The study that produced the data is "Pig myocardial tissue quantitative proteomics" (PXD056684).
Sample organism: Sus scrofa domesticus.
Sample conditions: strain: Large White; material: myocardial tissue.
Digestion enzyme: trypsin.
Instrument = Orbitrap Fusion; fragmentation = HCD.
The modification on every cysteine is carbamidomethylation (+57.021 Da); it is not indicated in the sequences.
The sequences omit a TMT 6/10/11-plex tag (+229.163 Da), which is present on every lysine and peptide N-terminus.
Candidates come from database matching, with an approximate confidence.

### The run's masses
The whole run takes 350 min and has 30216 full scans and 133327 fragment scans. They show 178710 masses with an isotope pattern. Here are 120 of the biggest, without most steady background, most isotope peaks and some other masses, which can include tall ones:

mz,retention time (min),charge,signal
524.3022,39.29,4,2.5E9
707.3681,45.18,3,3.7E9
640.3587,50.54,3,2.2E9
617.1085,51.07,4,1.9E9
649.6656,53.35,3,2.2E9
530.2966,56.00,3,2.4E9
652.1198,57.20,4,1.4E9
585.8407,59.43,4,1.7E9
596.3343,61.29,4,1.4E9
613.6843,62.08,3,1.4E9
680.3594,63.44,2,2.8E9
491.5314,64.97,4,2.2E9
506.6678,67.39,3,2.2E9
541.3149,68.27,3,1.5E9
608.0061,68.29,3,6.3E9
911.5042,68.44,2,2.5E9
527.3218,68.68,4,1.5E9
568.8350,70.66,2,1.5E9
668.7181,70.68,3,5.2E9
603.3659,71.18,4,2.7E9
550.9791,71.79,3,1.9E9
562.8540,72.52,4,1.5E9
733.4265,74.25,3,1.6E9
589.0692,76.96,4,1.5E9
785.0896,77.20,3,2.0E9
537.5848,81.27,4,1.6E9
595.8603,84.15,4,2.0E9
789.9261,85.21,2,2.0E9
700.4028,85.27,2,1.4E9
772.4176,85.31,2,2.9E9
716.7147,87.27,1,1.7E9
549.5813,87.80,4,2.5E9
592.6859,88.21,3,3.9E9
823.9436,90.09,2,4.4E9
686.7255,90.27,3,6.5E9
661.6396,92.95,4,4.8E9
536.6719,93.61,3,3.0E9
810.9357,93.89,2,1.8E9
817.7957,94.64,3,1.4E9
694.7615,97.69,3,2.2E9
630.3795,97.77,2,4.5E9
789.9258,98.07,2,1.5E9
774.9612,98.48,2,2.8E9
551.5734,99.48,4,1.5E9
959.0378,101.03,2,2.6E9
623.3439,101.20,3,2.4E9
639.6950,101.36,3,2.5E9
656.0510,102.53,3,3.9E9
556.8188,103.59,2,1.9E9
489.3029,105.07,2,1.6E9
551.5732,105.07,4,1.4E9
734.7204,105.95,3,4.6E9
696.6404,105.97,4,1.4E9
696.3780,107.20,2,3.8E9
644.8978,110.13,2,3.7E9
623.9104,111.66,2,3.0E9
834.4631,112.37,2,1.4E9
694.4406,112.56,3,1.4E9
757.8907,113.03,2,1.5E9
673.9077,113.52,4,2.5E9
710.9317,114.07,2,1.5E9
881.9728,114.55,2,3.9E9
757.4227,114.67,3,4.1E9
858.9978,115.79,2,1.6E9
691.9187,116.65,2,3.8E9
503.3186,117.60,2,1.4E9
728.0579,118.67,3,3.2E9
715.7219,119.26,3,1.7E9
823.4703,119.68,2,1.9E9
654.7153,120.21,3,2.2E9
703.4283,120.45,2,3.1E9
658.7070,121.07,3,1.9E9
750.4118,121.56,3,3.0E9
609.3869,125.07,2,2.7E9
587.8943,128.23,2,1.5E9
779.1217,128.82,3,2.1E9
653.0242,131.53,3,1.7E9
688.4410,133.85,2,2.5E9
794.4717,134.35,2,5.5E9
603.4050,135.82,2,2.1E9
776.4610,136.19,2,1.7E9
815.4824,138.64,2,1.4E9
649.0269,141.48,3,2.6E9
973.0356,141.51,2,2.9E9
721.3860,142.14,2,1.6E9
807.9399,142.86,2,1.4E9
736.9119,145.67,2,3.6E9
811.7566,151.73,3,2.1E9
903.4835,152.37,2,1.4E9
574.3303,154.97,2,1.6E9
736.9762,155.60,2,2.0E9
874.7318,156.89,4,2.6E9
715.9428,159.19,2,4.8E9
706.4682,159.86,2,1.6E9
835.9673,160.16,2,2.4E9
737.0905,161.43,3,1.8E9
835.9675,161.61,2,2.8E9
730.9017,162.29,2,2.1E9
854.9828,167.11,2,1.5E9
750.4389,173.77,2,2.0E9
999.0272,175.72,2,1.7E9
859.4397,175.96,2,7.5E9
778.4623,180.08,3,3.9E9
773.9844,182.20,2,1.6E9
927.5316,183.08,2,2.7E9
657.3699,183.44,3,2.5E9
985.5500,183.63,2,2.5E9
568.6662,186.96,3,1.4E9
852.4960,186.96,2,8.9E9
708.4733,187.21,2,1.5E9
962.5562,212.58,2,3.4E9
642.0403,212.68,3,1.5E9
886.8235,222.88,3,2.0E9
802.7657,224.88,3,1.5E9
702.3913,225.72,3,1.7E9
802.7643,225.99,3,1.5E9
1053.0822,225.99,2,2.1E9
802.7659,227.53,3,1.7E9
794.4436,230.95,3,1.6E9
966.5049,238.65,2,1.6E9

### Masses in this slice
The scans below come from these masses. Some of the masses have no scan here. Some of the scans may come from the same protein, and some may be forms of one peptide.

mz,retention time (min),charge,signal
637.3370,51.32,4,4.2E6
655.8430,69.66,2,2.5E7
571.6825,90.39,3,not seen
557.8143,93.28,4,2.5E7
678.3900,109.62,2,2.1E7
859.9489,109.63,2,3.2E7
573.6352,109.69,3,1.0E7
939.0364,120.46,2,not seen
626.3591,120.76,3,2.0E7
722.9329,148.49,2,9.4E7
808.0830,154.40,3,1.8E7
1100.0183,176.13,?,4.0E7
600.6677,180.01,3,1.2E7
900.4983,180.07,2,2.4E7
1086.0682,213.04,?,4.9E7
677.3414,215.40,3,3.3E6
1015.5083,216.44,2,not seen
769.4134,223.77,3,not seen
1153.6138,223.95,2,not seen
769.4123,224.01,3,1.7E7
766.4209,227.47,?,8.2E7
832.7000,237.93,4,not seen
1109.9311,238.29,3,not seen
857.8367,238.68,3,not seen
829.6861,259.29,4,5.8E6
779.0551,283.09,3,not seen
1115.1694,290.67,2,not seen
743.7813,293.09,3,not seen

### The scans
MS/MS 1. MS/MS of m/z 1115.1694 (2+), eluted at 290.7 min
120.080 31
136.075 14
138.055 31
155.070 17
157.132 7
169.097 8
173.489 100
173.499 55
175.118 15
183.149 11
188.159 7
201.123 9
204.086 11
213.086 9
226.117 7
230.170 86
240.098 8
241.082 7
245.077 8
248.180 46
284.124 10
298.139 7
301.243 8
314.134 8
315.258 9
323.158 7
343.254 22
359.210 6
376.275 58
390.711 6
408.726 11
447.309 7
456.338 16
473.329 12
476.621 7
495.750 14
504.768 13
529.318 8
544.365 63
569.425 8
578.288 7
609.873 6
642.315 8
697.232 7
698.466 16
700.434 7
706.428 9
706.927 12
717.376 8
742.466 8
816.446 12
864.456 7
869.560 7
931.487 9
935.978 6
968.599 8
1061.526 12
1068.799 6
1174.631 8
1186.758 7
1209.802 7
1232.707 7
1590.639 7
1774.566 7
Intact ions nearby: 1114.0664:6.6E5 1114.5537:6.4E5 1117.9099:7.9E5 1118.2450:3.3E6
Fragment ions:
376.275,y1
447.309,y2
544.365,y3
343.254,b1
456.338,b2
569.425,b3
698.466,b4
968.599,b7
315.258,a1
284.124,internal DPA
120.080,immonium F
230.170,intact tag
Match: LLLEAQAATGFLLDPAK
Confidence in the match: near certain, 99%
From: Plectin (A0A480IPA8)

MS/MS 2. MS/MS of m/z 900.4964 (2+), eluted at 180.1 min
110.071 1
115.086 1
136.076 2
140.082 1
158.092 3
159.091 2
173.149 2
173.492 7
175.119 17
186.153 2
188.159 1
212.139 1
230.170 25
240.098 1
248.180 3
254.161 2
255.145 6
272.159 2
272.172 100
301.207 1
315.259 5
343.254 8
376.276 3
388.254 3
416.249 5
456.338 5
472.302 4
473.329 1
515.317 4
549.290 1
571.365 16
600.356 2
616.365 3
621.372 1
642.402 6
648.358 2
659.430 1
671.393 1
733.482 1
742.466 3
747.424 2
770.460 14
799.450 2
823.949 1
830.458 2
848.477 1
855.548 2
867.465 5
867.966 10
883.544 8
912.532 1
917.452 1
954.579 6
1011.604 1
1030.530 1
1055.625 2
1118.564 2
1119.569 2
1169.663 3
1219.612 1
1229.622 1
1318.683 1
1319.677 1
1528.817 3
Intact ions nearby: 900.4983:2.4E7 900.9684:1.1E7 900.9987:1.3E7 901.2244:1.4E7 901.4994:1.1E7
Fragment ions:
175.119,y1
272.172,y2
917.452,y9
1030.530,y10
1229.622,y12
343.254,b1
456.338,b2
571.365,b3
642.402,b4
770.460,b5
883.544,b6
954.579,b7
1055.625,b8
1169.663,b10
1528.817,b13
158.092,y1-NH3
254.161,y2-H2O
255.145,y2-NH3
315.259,a1
742.466,a5
855.548,a6
230.170,intact tag
Match: LLDAQLATGGIMDPR
Confidence in the match: near certain, 99%
From: Plectin (A0A480IPA8)

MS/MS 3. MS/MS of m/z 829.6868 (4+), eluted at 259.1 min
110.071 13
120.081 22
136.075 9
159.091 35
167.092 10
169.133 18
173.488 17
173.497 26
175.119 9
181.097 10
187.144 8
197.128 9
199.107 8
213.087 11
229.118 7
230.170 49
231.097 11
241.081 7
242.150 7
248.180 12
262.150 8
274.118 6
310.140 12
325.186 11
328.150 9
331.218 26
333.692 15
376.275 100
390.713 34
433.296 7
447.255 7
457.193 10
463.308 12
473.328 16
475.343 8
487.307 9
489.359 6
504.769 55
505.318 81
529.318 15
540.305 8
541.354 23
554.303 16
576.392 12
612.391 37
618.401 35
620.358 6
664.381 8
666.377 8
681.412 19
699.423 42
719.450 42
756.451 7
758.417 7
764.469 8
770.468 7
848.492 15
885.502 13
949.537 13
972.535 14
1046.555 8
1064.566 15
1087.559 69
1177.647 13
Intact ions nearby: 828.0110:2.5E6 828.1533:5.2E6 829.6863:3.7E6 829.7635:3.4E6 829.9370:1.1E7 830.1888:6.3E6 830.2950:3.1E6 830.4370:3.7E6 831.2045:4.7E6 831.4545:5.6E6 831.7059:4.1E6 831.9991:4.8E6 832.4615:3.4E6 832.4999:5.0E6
Fragment ions:
376.275,y1
505.318,y2
618.401,y3
719.450,y4
848.492,y5
949.537,y6
1064.566,y7
1177.647,y8
331.218,b1
541.354,b3
612.391,b4
699.423,b5
885.502,b6
972.535,b7
1087.559,b8
487.307,y2-H2O
1046.555,y7-H2O
681.412,b5-H2O
169.133,internal PV-CO
181.097,internal PT-H2O
197.128,internal PV
199.107,internal PT
213.087,internal DP
229.118,internal LD
231.097,internal TE
242.150,internal AGI
274.118,internal SW
310.140,internal PTE-H2O
325.186,internal GPVA
328.150,internal PTE
457.193,internal PTEE
159.091,immonium W
230.170,intact tag
Match: TPLASWSDPTEETGPVAGILDTETLEK
Confidence in the match: near certain, 99%
From: Plectin (A0A480IPA8)

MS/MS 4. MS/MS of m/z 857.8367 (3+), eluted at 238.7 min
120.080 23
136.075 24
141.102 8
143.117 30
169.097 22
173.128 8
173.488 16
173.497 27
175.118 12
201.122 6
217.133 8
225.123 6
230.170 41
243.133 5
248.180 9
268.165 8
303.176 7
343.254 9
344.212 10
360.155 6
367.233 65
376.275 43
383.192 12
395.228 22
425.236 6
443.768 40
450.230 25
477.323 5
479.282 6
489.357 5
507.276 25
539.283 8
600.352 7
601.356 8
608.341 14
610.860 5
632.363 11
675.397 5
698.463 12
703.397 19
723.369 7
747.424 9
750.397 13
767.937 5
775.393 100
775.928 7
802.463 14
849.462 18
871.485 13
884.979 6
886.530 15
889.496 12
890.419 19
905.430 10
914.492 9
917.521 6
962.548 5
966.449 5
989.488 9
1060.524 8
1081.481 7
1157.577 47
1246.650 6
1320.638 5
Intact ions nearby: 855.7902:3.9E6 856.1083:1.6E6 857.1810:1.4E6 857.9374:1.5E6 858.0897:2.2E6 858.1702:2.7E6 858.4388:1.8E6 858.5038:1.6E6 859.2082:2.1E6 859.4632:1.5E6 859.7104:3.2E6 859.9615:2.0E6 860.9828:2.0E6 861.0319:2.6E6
Against scan 1, the neutral mass is about 342.16 Da heavier. The peaks in common include scan 1's b1 and b4. Shifted by that mass: that scan's y3 to 886.530 (y6 here).
Fragment ions:
175.118,y1
886.530,y6
443.768,y6++
343.254,b1
698.463,b4
120.080,immonium F
230.170,intact tag
Match: LLLEAQAATGFLLDPAKGER
Confidence in the match: very likely, 90%
From: Plectin (A0A480IPA8)

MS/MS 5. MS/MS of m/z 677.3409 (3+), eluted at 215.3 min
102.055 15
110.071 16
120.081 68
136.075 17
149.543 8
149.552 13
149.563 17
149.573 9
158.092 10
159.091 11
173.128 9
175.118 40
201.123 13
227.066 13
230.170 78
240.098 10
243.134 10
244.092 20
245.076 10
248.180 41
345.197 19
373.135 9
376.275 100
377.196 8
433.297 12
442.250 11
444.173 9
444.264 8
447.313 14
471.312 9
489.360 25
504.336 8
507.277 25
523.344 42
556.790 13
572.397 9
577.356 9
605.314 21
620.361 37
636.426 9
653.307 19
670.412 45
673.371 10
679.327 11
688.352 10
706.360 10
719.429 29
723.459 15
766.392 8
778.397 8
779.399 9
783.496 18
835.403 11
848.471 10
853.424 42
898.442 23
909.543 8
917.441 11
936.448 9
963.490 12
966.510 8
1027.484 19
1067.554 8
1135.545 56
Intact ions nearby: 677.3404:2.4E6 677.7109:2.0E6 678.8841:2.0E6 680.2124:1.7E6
Fragment ions:
175.118,y1
377.196,y3
653.307,y5
766.392,y6
853.424,y7
966.510,y8
1067.554,y9
345.197,b1
442.250,b2
605.314,b3
706.360,b4
835.403,b5
158.092,y1-NH3
688.352,b4-H2O
102.055,immonium E
120.081,immonium F
136.075,immonium Y
230.170,intact tag
Match: DPYTEQTISLFEAMR
Confidence in the match: near certain, 99%
From: Plectin (A0A480IPA8)

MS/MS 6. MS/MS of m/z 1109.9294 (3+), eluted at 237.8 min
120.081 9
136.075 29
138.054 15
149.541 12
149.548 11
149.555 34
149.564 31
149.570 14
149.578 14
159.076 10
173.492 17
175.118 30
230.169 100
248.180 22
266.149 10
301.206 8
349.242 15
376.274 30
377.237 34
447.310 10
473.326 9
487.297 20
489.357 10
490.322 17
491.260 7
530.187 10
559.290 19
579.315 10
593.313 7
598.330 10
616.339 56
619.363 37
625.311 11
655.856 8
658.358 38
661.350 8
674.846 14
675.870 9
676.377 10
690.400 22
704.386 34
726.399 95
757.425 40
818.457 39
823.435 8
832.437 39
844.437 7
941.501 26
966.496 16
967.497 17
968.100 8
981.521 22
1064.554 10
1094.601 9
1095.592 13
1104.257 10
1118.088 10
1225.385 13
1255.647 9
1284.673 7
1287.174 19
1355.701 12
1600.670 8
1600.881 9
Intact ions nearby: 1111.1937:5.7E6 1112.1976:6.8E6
Fragment ions:
175.118,y1
487.297,y4
616.339,y5
941.501,y8
675.870,y12++
726.399,y13++
832.437,y15++
377.237,b1
490.322,b2
619.363,b3
690.400,b4
818.457,b5
981.521,b6
1094.601,b7
598.330,y5-H2O
823.435,y15-H2O++
349.242,a1
1104.257,p-NH3+++
159.076,internal TG
120.081,immonium F
136.075,immonium Y
230.169,intact tag
676.377,y12++ M+1
Match: FLEAQYLTGGLIEPDTPGRVPLDEALQR
Confidence in the match: near certain, 99%
From: Plectin (A0A480IPA8)

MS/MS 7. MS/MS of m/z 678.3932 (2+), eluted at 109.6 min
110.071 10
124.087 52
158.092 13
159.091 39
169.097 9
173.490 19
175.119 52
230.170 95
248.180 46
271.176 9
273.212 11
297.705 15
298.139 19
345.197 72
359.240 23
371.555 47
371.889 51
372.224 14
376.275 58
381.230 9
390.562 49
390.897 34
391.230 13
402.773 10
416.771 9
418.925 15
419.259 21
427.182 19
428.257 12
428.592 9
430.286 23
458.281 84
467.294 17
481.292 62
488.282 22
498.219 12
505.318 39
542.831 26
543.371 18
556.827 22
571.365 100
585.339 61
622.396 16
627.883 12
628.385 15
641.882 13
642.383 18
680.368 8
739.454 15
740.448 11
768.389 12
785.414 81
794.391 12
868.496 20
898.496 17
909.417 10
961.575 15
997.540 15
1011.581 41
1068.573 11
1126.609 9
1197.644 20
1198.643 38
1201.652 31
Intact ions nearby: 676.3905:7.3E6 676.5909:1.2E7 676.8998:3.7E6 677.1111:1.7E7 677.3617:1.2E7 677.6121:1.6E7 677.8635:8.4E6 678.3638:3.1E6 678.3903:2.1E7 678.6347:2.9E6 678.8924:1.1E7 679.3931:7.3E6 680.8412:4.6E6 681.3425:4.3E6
Fragment ions:
175.119,y1
359.240,y3
488.282,y4
785.414,y7
898.496,y8
1011.581,y9
345.197,b1
458.281,b2
571.365,b3
739.454,b5
868.496,b6
997.540,b7
1068.573,b8
158.092,y1-NH3
271.176,y2-NH3
768.389,y7-NH3
430.286,a2
543.371,a3
298.139,internal PAE
427.182,internal PAEE
498.219,internal PAEEA
230.170,intact tag
Match: DLIPAEEALR
Confidence in the match: near certain, 99%
From: Plectin (A0A480IPA8)

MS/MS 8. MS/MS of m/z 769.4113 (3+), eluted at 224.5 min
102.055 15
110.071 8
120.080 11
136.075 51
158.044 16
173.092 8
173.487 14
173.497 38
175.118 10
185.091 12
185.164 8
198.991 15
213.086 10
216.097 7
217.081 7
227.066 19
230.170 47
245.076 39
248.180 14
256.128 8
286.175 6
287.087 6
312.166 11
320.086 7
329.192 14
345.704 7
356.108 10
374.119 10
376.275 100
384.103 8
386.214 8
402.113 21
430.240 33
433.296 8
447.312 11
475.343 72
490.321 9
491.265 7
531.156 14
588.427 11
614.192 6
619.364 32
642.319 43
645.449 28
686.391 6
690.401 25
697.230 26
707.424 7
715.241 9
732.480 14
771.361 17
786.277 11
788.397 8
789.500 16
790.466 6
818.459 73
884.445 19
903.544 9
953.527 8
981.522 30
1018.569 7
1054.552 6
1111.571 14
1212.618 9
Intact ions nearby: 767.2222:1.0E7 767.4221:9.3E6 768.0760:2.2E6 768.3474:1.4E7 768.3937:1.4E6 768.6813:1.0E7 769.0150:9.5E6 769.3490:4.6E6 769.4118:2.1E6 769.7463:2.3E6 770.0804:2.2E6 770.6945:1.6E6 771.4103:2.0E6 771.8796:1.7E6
Compared with scan 6, this peptide measures about 1021.55 Da lighter. The peaks in common include that scan's b2, b3, b4, b5, b6 and y1.
Fragment ions:
175.118,y1
329.192,y3
430.240,y4
642.319,y6
771.361,y7
884.445,y8
1054.552,y10
1111.571,y11
1212.618,y12
490.321,b2
619.364,b3
690.401,b4
818.459,b5
981.522,b6
312.166,y3-NH3
790.466,a5
953.527,a6
216.097,internal TGG
256.128,internal TPG
102.055,immonium E
120.080,immonium F
136.075,immonium Y
230.170,intact tag
Match: FLEAQYLTGGLIEPDTPGR
Confidence in the match: near certain, 99%
From: Plectin (A0A480IPA8)

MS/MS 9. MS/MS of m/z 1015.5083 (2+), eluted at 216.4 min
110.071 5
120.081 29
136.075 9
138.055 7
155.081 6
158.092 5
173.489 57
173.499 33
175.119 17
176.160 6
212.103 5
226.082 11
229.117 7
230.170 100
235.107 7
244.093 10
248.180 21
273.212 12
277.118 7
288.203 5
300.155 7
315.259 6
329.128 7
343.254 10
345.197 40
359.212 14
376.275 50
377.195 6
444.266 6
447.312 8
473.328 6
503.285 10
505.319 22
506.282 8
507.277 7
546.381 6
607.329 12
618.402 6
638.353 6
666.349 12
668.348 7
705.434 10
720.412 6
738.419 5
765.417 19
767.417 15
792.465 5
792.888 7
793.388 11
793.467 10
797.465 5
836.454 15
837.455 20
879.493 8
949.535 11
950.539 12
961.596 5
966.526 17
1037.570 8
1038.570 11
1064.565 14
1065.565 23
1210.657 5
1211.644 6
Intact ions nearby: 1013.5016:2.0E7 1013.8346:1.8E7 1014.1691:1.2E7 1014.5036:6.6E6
The same neutral mass as scan 5, at another charge. Recurring here: that scan's b1, y1, y3 and y8.
Fragment ions:
175.119,y1
377.195,y3
966.526,y8
345.197,b1
158.092,y1-NH3
120.081,immonium F
136.075,immonium Y
230.170,intact tag
Match: DPYTEQTISLFEAMR
Confidence in the match: very likely, 90%
From: Plectin (A0A480IPA8)

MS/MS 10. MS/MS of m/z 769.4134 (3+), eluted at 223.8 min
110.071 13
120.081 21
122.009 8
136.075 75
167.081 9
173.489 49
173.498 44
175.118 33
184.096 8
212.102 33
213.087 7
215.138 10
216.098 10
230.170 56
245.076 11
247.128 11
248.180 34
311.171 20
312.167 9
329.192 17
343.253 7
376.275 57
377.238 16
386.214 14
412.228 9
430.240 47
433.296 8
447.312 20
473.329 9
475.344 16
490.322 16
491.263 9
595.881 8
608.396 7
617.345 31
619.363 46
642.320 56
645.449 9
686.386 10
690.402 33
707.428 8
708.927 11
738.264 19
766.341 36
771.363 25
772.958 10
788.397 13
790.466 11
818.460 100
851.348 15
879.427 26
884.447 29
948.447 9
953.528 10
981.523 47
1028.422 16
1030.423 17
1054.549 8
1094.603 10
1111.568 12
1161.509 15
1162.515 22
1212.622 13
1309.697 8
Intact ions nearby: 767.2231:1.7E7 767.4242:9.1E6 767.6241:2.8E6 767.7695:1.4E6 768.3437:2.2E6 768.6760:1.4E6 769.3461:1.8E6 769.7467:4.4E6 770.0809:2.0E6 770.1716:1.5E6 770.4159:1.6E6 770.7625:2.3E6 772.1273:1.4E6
Same precursor as scan 8. Recurring here: scan 8's y3, y4, y6, y7, y8, y10, y11 and y12.
Fragment ions:
175.118,y1
329.192,y3
430.240,y4
642.320,y6
771.363,y7
884.447,y8
1054.549,y10
1111.568,y11
1212.622,y12
377.238,b1
490.322,b2
619.363,b3
690.402,b4
818.460,b5
981.523,b6
1094.603,b7
1309.697,b10
312.167,y3-NH3
412.228,y4-H2O
790.466,a5
953.528,a6
213.087,internal PD
215.138,internal LT
216.098,internal TGG
120.081,immonium F
136.075,immonium Y
230.170,intact tag
Match: FLEAQYLTGGLIEPDTPGR
Confidence in the match: near certain, 99%
From: Plectin (A0A480IPA8)

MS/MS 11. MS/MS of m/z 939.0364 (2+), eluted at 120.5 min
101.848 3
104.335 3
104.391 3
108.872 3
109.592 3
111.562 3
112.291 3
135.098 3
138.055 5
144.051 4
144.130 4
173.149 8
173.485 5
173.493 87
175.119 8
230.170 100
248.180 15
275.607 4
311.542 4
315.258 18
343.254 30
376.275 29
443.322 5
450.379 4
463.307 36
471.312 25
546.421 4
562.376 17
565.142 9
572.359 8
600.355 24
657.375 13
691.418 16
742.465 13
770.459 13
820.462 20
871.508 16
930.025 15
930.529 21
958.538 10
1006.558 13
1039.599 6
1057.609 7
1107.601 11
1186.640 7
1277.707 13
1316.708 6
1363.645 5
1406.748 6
Fragment ions:
376.275,y1
463.307,y2
562.376,y3
691.418,y4
820.462,y5
1006.558,y7
1107.601,y8
1277.707,y10
1406.748,y11
343.254,b1
471.312,b2
600.355,b3
657.375,b4
770.459,b5
871.508,b6
958.538,b7
1057.609,b8
1186.640,b9
1039.599,b8-H2O
315.258,a1
572.359,a3
742.465,a5
930.025,p-H2O++
930.529,p-NH3++
230.170,intact tag
Match: LQEGLTSVEEVSK
Confidence in the match: near certain, 99%
From: Plectin (A0A480IPA8)

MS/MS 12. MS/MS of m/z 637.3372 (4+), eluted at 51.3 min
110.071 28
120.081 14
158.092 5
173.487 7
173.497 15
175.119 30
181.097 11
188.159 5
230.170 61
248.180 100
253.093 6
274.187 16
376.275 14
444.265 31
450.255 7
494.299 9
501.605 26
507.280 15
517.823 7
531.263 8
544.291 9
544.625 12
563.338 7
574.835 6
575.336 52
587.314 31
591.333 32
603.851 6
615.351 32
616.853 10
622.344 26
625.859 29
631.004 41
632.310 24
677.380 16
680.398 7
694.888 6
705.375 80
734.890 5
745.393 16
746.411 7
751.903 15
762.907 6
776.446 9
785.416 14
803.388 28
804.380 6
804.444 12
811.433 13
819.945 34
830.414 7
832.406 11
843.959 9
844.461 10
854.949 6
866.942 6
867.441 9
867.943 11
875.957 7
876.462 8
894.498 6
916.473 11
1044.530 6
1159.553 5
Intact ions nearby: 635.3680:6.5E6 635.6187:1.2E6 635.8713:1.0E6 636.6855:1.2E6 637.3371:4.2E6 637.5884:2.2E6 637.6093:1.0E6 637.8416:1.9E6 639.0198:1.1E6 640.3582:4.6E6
Fragment ions:
175.119,y1
274.187,y2
587.314,y5
803.388,y7
916.473,y8
1044.530,y9
1159.553,y10
450.255,b2
563.338,b3
677.380,b4
517.823,b5++
575.336,b6++
625.859,b7++
751.903,b9++
501.605,b9+++
544.291,b10+++
158.092,y1-NH3
616.853,b7-H2O++
110.071,immonium H
230.170,intact tag
544.625,b10+++ M+1
Match: GYLNKDTHDQLSEPSEVR
Confidence in the match: near certain, 99%
From: Plectin (A0A480IPA8)

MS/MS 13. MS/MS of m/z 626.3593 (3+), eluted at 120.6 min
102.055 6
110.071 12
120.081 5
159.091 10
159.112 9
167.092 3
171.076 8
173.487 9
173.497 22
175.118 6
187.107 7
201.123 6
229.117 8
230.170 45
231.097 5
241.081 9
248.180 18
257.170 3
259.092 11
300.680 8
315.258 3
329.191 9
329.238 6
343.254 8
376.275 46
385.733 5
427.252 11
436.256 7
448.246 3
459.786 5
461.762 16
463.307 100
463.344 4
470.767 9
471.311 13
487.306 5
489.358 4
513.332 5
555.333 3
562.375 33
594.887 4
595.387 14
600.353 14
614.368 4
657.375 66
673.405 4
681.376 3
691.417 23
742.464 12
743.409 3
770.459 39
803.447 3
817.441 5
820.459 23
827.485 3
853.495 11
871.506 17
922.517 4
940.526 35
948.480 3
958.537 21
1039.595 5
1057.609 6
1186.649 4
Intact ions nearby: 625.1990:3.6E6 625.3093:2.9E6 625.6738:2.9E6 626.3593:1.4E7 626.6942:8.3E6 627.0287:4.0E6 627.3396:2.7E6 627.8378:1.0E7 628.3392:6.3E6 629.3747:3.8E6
The same neutral mass as scan 11, at another charge and at about the same time. Recurring here: that scan's b7, b8, b9, y1, y2, y3, y4 and y5.
Fragment ions:
376.275,y1
463.307,y2
562.375,y3
691.417,y4
820.459,y5
343.254,b1
471.311,b2
600.353,b3
657.375,b4
770.459,b5
871.506,b6
958.537,b7
1057.609,b8
1186.649,b9
673.405,y4-H2O
853.495,b6-H2O
940.526,b7-H2O
1039.595,b8-H2O
315.258,a1
742.464,a5
159.112,internal SV-CO
187.107,internal SV
201.123,internal VE-CO
229.117,internal VE
231.097,internal EE-CO
241.081,internal EE-H2O
259.092,internal EE
102.055,immonium E
230.170,intact tag
Match: LQEGLTSVEEVSK
Confidence in the match: near certain, 99%
From: Plectin (A0A480IPA8)

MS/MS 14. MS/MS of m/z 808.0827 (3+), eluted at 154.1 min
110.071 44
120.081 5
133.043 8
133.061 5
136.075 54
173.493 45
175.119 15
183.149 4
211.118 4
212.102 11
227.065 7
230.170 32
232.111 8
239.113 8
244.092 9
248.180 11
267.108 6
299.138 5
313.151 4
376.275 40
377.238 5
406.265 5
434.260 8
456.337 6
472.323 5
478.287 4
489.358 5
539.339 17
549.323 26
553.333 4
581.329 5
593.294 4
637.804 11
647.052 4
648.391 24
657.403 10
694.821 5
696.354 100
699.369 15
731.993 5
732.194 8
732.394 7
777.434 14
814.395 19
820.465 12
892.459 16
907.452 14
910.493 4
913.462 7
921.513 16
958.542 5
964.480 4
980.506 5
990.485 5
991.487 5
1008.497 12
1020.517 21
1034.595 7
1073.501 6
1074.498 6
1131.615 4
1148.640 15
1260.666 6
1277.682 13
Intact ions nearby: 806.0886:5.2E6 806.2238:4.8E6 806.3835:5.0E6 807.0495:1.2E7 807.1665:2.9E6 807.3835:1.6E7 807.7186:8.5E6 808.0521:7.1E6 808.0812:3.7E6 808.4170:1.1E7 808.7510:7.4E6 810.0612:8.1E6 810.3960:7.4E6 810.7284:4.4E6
Fragment ions:
175.119,y1
472.323,y4
657.403,y6
820.465,y7
921.513,y8
1034.595,y9
1148.640,y10
1277.682,y11
434.260,b2
581.329,b3
696.354,b4
907.452,b6
1008.497,b7
637.804,b9++
694.821,b10++
1131.615,y10-NH3
1260.666,y11-NH3
990.485,b7-H2O
406.265,a2
553.333,a3
980.506,a7
211.118,internal TH-CO
212.102,internal PN
239.113,internal TH
244.092,internal EN
267.108,internal HE
313.151,internal PNT
110.071,immonium H
120.081,immonium F
136.075,immonium Y
230.170,intact tag
991.487,b7-H2O M+1
Match: GFFDPNTHENLTYGQLLAR
Confidence in the match: near certain, 98%
From: Plectin (A0A480IPA8)
Probably co-isolated: FTAVEDQYYCVDCYK (3+), giving y1 376.275, b2 478.287, y2 539.339, b3 549.323, b4 648.391, y3 699.369, b5 777.434, y4 814.395, b6 892.459, y5 913.462, b7 1020.517, y6 1073.501

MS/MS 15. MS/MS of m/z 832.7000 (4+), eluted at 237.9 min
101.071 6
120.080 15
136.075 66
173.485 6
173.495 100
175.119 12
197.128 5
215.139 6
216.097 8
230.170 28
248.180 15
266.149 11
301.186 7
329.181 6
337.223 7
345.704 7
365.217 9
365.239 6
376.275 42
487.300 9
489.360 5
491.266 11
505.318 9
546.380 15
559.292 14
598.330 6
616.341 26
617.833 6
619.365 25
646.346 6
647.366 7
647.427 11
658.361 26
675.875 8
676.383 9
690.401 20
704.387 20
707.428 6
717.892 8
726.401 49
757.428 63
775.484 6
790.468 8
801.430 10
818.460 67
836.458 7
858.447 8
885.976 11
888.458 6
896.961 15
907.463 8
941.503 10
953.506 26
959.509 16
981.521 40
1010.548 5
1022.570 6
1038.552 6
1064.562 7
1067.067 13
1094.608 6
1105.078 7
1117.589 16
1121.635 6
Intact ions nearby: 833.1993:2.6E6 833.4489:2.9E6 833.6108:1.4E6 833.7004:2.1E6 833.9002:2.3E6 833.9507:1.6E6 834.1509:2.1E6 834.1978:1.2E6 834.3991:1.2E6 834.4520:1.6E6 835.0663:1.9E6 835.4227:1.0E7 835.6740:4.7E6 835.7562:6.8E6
The same neutral mass as scan 6, at another charge and at about the same time. The peaks in common include that scan's b6, b7, y1, y4, y5, y8, y12++ and y13++.
Fragment ions:
175.119,y1
487.300,y4
616.341,y5
941.503,y8
675.875,y12++
726.401,y13++
896.961,y16++
953.506,y17++
1038.552,y19++
1067.067,y20++
1117.589,y21++
619.365,b3
690.401,b4
818.460,b5
981.521,b6
1094.608,b7
598.330,y5-H2O
1022.570,y9-H2O
717.892,y13-NH3++
801.430,b5-NH3
790.468,a5
197.128,internal VP
215.139,internal LT
216.097,internal TGG
329.181,internal LTGG
101.071,immonium Q
120.080,immonium F
136.075,immonium Y
230.170,intact tag
676.383,y12++ M+1
Match: FLEAQYLTGGLIEPDTPGRVPLDEALQR
Confidence in the match: near certain, 99%
From: Plectin (A0A480IPA8)

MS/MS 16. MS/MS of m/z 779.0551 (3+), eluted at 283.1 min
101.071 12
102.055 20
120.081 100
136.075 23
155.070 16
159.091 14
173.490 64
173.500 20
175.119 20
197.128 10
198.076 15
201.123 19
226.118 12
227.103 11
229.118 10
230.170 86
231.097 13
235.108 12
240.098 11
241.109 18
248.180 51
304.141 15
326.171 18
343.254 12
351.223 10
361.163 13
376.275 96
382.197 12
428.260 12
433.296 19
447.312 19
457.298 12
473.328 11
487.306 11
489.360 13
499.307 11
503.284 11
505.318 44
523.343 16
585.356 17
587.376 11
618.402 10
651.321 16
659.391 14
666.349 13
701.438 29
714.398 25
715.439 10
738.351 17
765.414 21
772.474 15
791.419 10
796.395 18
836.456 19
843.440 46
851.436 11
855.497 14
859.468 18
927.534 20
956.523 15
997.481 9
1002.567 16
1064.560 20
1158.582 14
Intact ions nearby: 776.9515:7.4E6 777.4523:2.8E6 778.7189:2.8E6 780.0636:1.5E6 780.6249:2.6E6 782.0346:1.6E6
Fragment ions:
175.119,y1
651.321,y7
738.351,y8
851.436,y9
659.391,b5
772.474,b6
1002.567,b8
361.163,y8-NH3++
102.055,immonium E
120.081,immonium F
230.170,intact tag
Match: AGTLSITEFADM(+15.99)LSGSAGGFR isolated at M+2
Confidence in the match: likely, 70%
From: Plectin (A0A480IPA8), if the peptide is right

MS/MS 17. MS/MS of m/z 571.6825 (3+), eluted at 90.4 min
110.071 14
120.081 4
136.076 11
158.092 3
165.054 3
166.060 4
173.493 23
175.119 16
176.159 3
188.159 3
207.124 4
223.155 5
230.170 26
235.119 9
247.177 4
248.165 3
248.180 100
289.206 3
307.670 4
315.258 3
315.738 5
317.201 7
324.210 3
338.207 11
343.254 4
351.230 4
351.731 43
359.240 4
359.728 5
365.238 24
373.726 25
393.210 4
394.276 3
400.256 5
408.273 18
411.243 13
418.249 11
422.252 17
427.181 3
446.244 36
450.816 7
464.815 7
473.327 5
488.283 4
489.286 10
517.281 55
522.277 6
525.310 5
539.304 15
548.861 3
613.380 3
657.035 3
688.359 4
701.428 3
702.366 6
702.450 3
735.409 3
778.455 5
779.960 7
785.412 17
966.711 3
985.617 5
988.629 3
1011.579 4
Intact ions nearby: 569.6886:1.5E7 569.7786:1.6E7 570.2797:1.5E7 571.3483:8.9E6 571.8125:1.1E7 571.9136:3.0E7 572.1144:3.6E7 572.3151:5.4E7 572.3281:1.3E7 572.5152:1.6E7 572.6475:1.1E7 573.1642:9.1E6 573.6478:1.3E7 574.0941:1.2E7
Relative to scan 7, this peptide measures about 357.25 Da heavier. Recurring here: scan 7's y1, y3, y4, y7 and y9. Shifted by that mass: that scan's b1 to 702.450 (b2 here).
Fragment ions:
175.119,y1
359.240,y3
488.283,y4
688.359,y6
785.412,y7
393.210,y7++
1011.579,y9
702.450,b2
351.731,b2++
408.273,b3++
464.815,b4++
548.861,b6++
613.380,b7++
158.092,y1-NH3
230.170,intact tag
Match: KDLIPAEEALR
Confidence in the match: near certain, 99%
From: Plectin (A0A480IPA8)

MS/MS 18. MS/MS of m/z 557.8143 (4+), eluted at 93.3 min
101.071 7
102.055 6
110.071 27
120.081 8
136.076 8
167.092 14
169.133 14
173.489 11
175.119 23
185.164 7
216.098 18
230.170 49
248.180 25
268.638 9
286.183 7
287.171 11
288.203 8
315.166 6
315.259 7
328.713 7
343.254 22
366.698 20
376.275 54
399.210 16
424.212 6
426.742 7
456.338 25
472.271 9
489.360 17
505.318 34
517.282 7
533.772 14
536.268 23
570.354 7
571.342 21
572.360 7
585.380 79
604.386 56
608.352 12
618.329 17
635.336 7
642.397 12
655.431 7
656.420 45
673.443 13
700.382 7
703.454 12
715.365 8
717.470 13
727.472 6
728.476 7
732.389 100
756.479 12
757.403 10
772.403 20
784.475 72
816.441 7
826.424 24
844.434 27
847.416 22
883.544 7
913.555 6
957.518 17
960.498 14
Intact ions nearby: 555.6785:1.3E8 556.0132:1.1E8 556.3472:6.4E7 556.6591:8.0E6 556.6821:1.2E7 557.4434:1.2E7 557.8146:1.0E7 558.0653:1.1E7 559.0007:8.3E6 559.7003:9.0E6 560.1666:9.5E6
Fragment ions:
175.119,y1
399.210,y3
536.268,y4
268.638,y4++
635.336,y5
732.389,y6
366.698,y6++
847.416,y7
424.212,y7++
960.498,y8
343.254,b1
456.338,b2
585.380,b3
656.420,b4
784.475,b5
883.544,b6
715.365,y6-NH3
315.259,a1
756.479,a5
216.098,internal TGG
315.166,internal TGGV
101.071,immonium Q
102.055,immonium E
110.071,immonium H
230.170,intact tag
Match: LLEAQVATGGVIDPVHSHR
Confidence in the match: near certain, 99%
From: Plectin (A0A480IPA8)
Probably co-isolated: NAGVEGSLIVEK (3+), giving y1 376.275, b3 472.271, y2 505.318, b4 571.342, y3 604.386, b5 700.382, y4 717.470, b6 757.403, b7 844.434, b8 957.518

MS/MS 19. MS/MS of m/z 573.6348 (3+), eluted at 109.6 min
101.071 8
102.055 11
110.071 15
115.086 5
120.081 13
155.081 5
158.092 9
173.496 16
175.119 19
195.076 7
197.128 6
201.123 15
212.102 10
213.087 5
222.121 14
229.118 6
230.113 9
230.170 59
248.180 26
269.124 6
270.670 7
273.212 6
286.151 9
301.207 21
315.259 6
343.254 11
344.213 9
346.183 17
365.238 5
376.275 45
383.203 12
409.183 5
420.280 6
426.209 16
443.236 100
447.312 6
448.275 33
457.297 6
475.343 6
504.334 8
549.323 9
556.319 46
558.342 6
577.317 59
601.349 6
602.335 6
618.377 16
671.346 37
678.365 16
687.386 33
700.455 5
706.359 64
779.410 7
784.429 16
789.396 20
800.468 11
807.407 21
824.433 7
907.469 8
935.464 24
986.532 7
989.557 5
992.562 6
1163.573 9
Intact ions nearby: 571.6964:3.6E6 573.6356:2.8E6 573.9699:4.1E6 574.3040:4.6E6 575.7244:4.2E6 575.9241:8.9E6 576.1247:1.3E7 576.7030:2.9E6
Fragment ions:
175.119,y1
346.183,y4
443.236,y5
222.121,y5++
556.319,y6
671.346,y7
784.429,y8
301.207,b1
448.275,b2
577.317,b3
706.359,b4
807.407,b5
935.464,b6
1163.573,b8
158.092,y1-NH3
426.209,y5-NH3
789.396,b5-H2O
273.212,a1
420.280,a2
549.323,a3
678.365,a4
779.410,a5
907.469,a6
155.081,internal PG
201.123,internal ID-CO
212.102,internal PGG
229.118,internal ID
230.113,internal TQ
269.124,internal PGGG
101.071,immonium Q
102.055,immonium E
120.081,immonium F
230.170,intact tag
Match: AFEETQIDIPGGGR
Confidence in the match: near certain, 99%
From: Plectin (A0A480IPA8)
Probably co-isolated: NITEIADLNQK (3+), giving y1 376.275, b2 457.297, y2 504.334, b3 558.342, y3 618.377, b4 687.386, b5 800.468, b7 986.532

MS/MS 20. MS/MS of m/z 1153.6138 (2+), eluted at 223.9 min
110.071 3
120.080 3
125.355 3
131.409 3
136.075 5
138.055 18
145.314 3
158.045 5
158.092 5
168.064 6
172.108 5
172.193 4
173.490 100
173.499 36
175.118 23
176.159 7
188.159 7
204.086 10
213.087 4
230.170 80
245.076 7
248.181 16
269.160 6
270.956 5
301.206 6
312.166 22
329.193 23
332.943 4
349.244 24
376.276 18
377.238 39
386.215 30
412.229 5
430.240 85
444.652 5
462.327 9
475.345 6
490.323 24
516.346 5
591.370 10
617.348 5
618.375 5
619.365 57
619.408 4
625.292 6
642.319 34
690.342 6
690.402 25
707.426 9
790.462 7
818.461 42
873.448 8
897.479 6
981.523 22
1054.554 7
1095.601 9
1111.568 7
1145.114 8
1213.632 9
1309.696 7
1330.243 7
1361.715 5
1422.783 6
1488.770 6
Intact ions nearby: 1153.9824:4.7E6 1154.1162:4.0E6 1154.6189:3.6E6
Same neutral mass as scan 8, in a different charge state. Recurring here: scan 8's b5, b6, y1, y3, y4, y6, y10 and y11.
Fragment ions:
175.118,y1
329.193,y3
430.240,y4
642.319,y6
1054.554,y10
1111.568,y11
1488.770,y14
377.238,b1
490.323,b2
619.365,b3
690.402,b4
818.461,b5
981.523,b6
1309.696,b10
1422.783,b11
158.092,y1-NH3
312.166,y3-NH3
412.229,y4-H2O
625.292,y6-NH3
349.244,a1
462.327,a2
591.370,a3
790.462,a5
213.087,internal PD
120.080,immonium F
136.075,immonium Y
230.170,intact tag
Match: FLEAQYLTGGLIEPDTPGR
Confidence in the match: near certain, 99%
From: Plectin (A0A480IPA8)

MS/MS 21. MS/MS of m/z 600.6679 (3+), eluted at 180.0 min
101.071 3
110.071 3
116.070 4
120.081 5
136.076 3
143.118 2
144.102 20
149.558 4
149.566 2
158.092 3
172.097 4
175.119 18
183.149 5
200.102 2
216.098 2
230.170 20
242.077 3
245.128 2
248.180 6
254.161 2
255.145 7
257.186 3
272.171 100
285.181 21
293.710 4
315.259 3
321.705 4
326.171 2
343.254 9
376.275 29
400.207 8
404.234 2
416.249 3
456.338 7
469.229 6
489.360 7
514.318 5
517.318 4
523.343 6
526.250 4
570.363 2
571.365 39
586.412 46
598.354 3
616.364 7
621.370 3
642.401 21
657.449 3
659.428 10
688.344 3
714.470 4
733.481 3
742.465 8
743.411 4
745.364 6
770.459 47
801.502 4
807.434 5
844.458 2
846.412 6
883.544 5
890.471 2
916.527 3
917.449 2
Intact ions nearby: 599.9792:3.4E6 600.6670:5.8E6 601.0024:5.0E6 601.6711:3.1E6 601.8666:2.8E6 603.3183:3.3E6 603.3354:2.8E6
Same neutral mass as scan 2, in a different charge state and at about the same time. Recurring here: that scan's b2, b3, b4, b5, b6, y1, y2 and y9.
Fragment ions:
175.119,y1
272.171,y2
688.344,y6
745.364,y7
846.412,y8
917.449,y9
343.254,b1
456.338,b2
571.365,b3
642.401,b4
770.459,b5
883.544,b6
158.092,y1-NH3
254.161,y2-H2O
255.145,y2-NH3
315.259,a1
742.465,a5
200.102,internal AQ
216.098,internal TGG
101.071,immonium Q
230.170,intact tag
Match: LLDAQLATGGIMDPR
Confidence in the match: near certain, 99%
From: Plectin (A0A480IPA8)

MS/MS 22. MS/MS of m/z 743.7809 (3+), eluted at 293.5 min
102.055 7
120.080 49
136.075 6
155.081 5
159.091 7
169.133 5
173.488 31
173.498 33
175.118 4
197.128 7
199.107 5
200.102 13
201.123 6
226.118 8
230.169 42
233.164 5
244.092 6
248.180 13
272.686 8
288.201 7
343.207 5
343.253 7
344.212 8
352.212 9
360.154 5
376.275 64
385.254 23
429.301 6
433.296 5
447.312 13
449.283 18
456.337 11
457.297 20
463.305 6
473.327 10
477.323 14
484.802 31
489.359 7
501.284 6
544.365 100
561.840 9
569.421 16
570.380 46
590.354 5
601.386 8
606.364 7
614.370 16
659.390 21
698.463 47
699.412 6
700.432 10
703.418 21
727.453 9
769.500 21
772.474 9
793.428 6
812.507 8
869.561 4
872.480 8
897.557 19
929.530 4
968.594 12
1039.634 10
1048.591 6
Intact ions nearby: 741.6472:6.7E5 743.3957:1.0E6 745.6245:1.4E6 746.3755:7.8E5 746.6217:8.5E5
Same neutral mass as scan 1, in a different charge state, but 3 min later. Shared peaks include scan 1's b1, b2, b3, b4, b7, y1, y2 and y3.
Fragment ions:
376.275,y1
447.312,y2
544.365,y3
272.686,y3++
659.390,y4
772.474,y5
343.253,b1
456.337,b2
569.421,b3
698.463,b4
769.500,b5
897.557,b6
968.594,b7
1039.634,b8
429.301,y2-H2O
869.561,a6
200.102,internal AQ
102.055,immonium E
120.080,immonium F
230.169,intact tag
Match: LLLEAQAATGFLLDPAK
Confidence in the match: near certain, 99%
From: Plectin (A0A480IPA8)

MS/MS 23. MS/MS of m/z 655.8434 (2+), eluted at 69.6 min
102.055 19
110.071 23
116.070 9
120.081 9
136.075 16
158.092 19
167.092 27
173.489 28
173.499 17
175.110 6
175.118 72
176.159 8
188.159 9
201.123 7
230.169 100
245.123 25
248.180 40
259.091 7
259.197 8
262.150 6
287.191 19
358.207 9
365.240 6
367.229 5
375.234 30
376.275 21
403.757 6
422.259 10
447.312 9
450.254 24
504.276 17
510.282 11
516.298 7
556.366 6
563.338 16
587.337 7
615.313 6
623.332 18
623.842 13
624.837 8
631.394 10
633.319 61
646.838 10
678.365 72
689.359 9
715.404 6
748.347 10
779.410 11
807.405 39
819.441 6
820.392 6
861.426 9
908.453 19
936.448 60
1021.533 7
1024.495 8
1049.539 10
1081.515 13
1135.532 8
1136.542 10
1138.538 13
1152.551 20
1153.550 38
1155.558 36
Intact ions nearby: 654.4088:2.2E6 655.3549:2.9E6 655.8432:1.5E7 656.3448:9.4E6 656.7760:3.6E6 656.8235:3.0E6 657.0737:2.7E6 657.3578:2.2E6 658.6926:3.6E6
Fragment ions:
175.118,y1
262.150,y2
375.234,y3
504.276,y4
633.319,y5
748.347,y6
861.426,y7
1024.495,y8
287.191,b1
450.254,b2
563.338,b3
678.365,b4
807.405,b5
936.448,b6
1049.539,b7
158.092,y1-NH3
245.123,y2-NH3
358.207,y3-NH3
615.313,y5-H2O
259.197,a1
422.259,a2
779.410,a5
908.453,a6
1021.533,a7
646.838,p-H2O++
201.123,internal LS
259.091,internal EE
102.055,immonium E
136.075,immonium Y
230.169,intact tag
Match: GYLDEELSR
Confidence in the match: near certain, 99%
From: Plectin (A0A480IPA8)

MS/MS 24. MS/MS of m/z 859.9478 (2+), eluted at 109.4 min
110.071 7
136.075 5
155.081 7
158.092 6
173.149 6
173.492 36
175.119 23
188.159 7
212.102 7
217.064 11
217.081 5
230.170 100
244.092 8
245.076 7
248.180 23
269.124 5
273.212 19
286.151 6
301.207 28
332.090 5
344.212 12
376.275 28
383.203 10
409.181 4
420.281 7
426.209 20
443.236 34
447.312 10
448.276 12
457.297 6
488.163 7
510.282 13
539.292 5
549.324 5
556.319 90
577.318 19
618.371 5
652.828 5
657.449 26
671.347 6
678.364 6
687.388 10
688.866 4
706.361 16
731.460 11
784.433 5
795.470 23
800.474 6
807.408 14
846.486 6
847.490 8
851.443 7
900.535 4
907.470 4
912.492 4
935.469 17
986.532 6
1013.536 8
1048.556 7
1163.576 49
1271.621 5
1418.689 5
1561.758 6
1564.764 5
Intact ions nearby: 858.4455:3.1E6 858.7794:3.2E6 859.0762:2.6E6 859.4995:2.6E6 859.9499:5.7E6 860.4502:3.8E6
The same neutral mass as scan 19, at another charge and at about the same time. The peaks in common include that scan's b5, b6, b8, y1, y5, y6, y7 and y8.
Fragment ions:
175.119,y1
443.236,y5
556.319,y6
671.347,y7
784.433,y8
912.492,y9
1013.536,y10
1271.621,y12
1418.689,y13
301.207,b1
448.276,b2
577.318,b3
706.361,b4
807.408,b5
935.469,b6
1048.556,b7
1163.576,b8
158.092,y1-NH3
426.209,y5-NH3
539.292,y6-NH3
273.212,a1
420.281,a2
549.324,a3
678.364,a4
907.470,a6
851.443,p-NH3++
155.081,internal PG
212.102,internal PGG
269.124,internal PGGG
230.170,intact tag
Match: AFEETQIDIPGGGR
Confidence in the match: near certain, 99%
From: Plectin (A0A480IPA8)

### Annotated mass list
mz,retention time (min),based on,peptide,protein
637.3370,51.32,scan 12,GYLNKDTHDQLSEPSEVR,Plectin (A0A480IPA8)
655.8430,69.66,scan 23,GYLDEELSR,Plectin (A0A480IPA8)
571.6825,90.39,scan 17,KDLIPAEEALR,Plectin (A0A480IPA8)
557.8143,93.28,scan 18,LLEAQVATGGVIDPVHSHR,Plectin (A0A480IPA8)
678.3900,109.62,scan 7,DLIPAEEALR,Plectin (A0A480IPA8)
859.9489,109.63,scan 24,AFEETQIDIPGGGR,Plectin (A0A480IPA8)
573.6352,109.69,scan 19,AFEETQIDIPGGGR,Plectin (A0A480IPA8)
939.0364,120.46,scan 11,LQEGLTSVEEVSK,Plectin (A0A480IPA8)
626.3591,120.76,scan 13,LQEGLTSVEEVSK,Plectin (A0A480IPA8)
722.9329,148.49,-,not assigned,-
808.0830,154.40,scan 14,GFFDPNTHENLTYGQLLAR,Plectin (A0A480IPA8)
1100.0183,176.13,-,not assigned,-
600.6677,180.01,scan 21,LLDAQLATGGIMDPR,Plectin (A0A480IPA8)
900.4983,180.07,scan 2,LLDAQLATGGIMDPR,Plectin (A0A480IPA8)
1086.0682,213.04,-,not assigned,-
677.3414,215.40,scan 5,DPYTEQTISLFEAMR,Plectin (A0A480IPA8)
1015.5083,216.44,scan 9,DPYTEQTISLFEAMR,Plectin (A0A480IPA8)
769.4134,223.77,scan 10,FLEAQYLTGGLIEPDTPGR,Plectin (A0A480IPA8)
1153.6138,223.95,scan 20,FLEAQYLTGGLIEPDTPGR,Plectin (A0A480IPA8)
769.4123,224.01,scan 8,FLEAQYLTGGLIEPDTPGR,Plectin (A0A480IPA8)
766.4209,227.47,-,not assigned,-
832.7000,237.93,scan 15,FLEAQYLTGGLIEPDTPGRVPLDEALQR,Plectin (A0A480IPA8)
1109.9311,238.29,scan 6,FLEAQYLTGGLIEPDTPGRVPLDEALQR,Plectin (A0A480IPA8)
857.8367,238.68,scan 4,LLLEAQAATGFLLDPAKGER,Plectin (A0A480IPA8)
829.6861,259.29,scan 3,TPLASWSDPTEETGPVAGILDTETLEK,Plectin (A0A480IPA8)
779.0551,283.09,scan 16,AGTLSITEFADM(+15.99)LSGSAGGFR isolated at M+2 (uncertain),"Plectin (A0A480IPA8), if the peptide is right"
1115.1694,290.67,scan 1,LLLEAQAATGFLLDPAK,Plectin (A0A480IPA8)
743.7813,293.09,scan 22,LLLEAQAATGFLLDPAK,Plectin (A0A480IPA8)

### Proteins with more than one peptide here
- Scans 1, 2, 3, 4, 5, 6, 7, 8, 9, 10, 11, 12, 13, 14, 15, 17, 18, 19, 20, 21, 22, 23 and 24: 15 peptides of Plectin (A0A480IPA8). These scans cover residues 3448-3466, 3476-3484, 3495-3513, 3550-3563, 3706-3725, 3757-3797, 3811-3828, 3895-3907, 4249-4275 and 4371-4398 of its 4531 residues. Scan 16 may belong here too.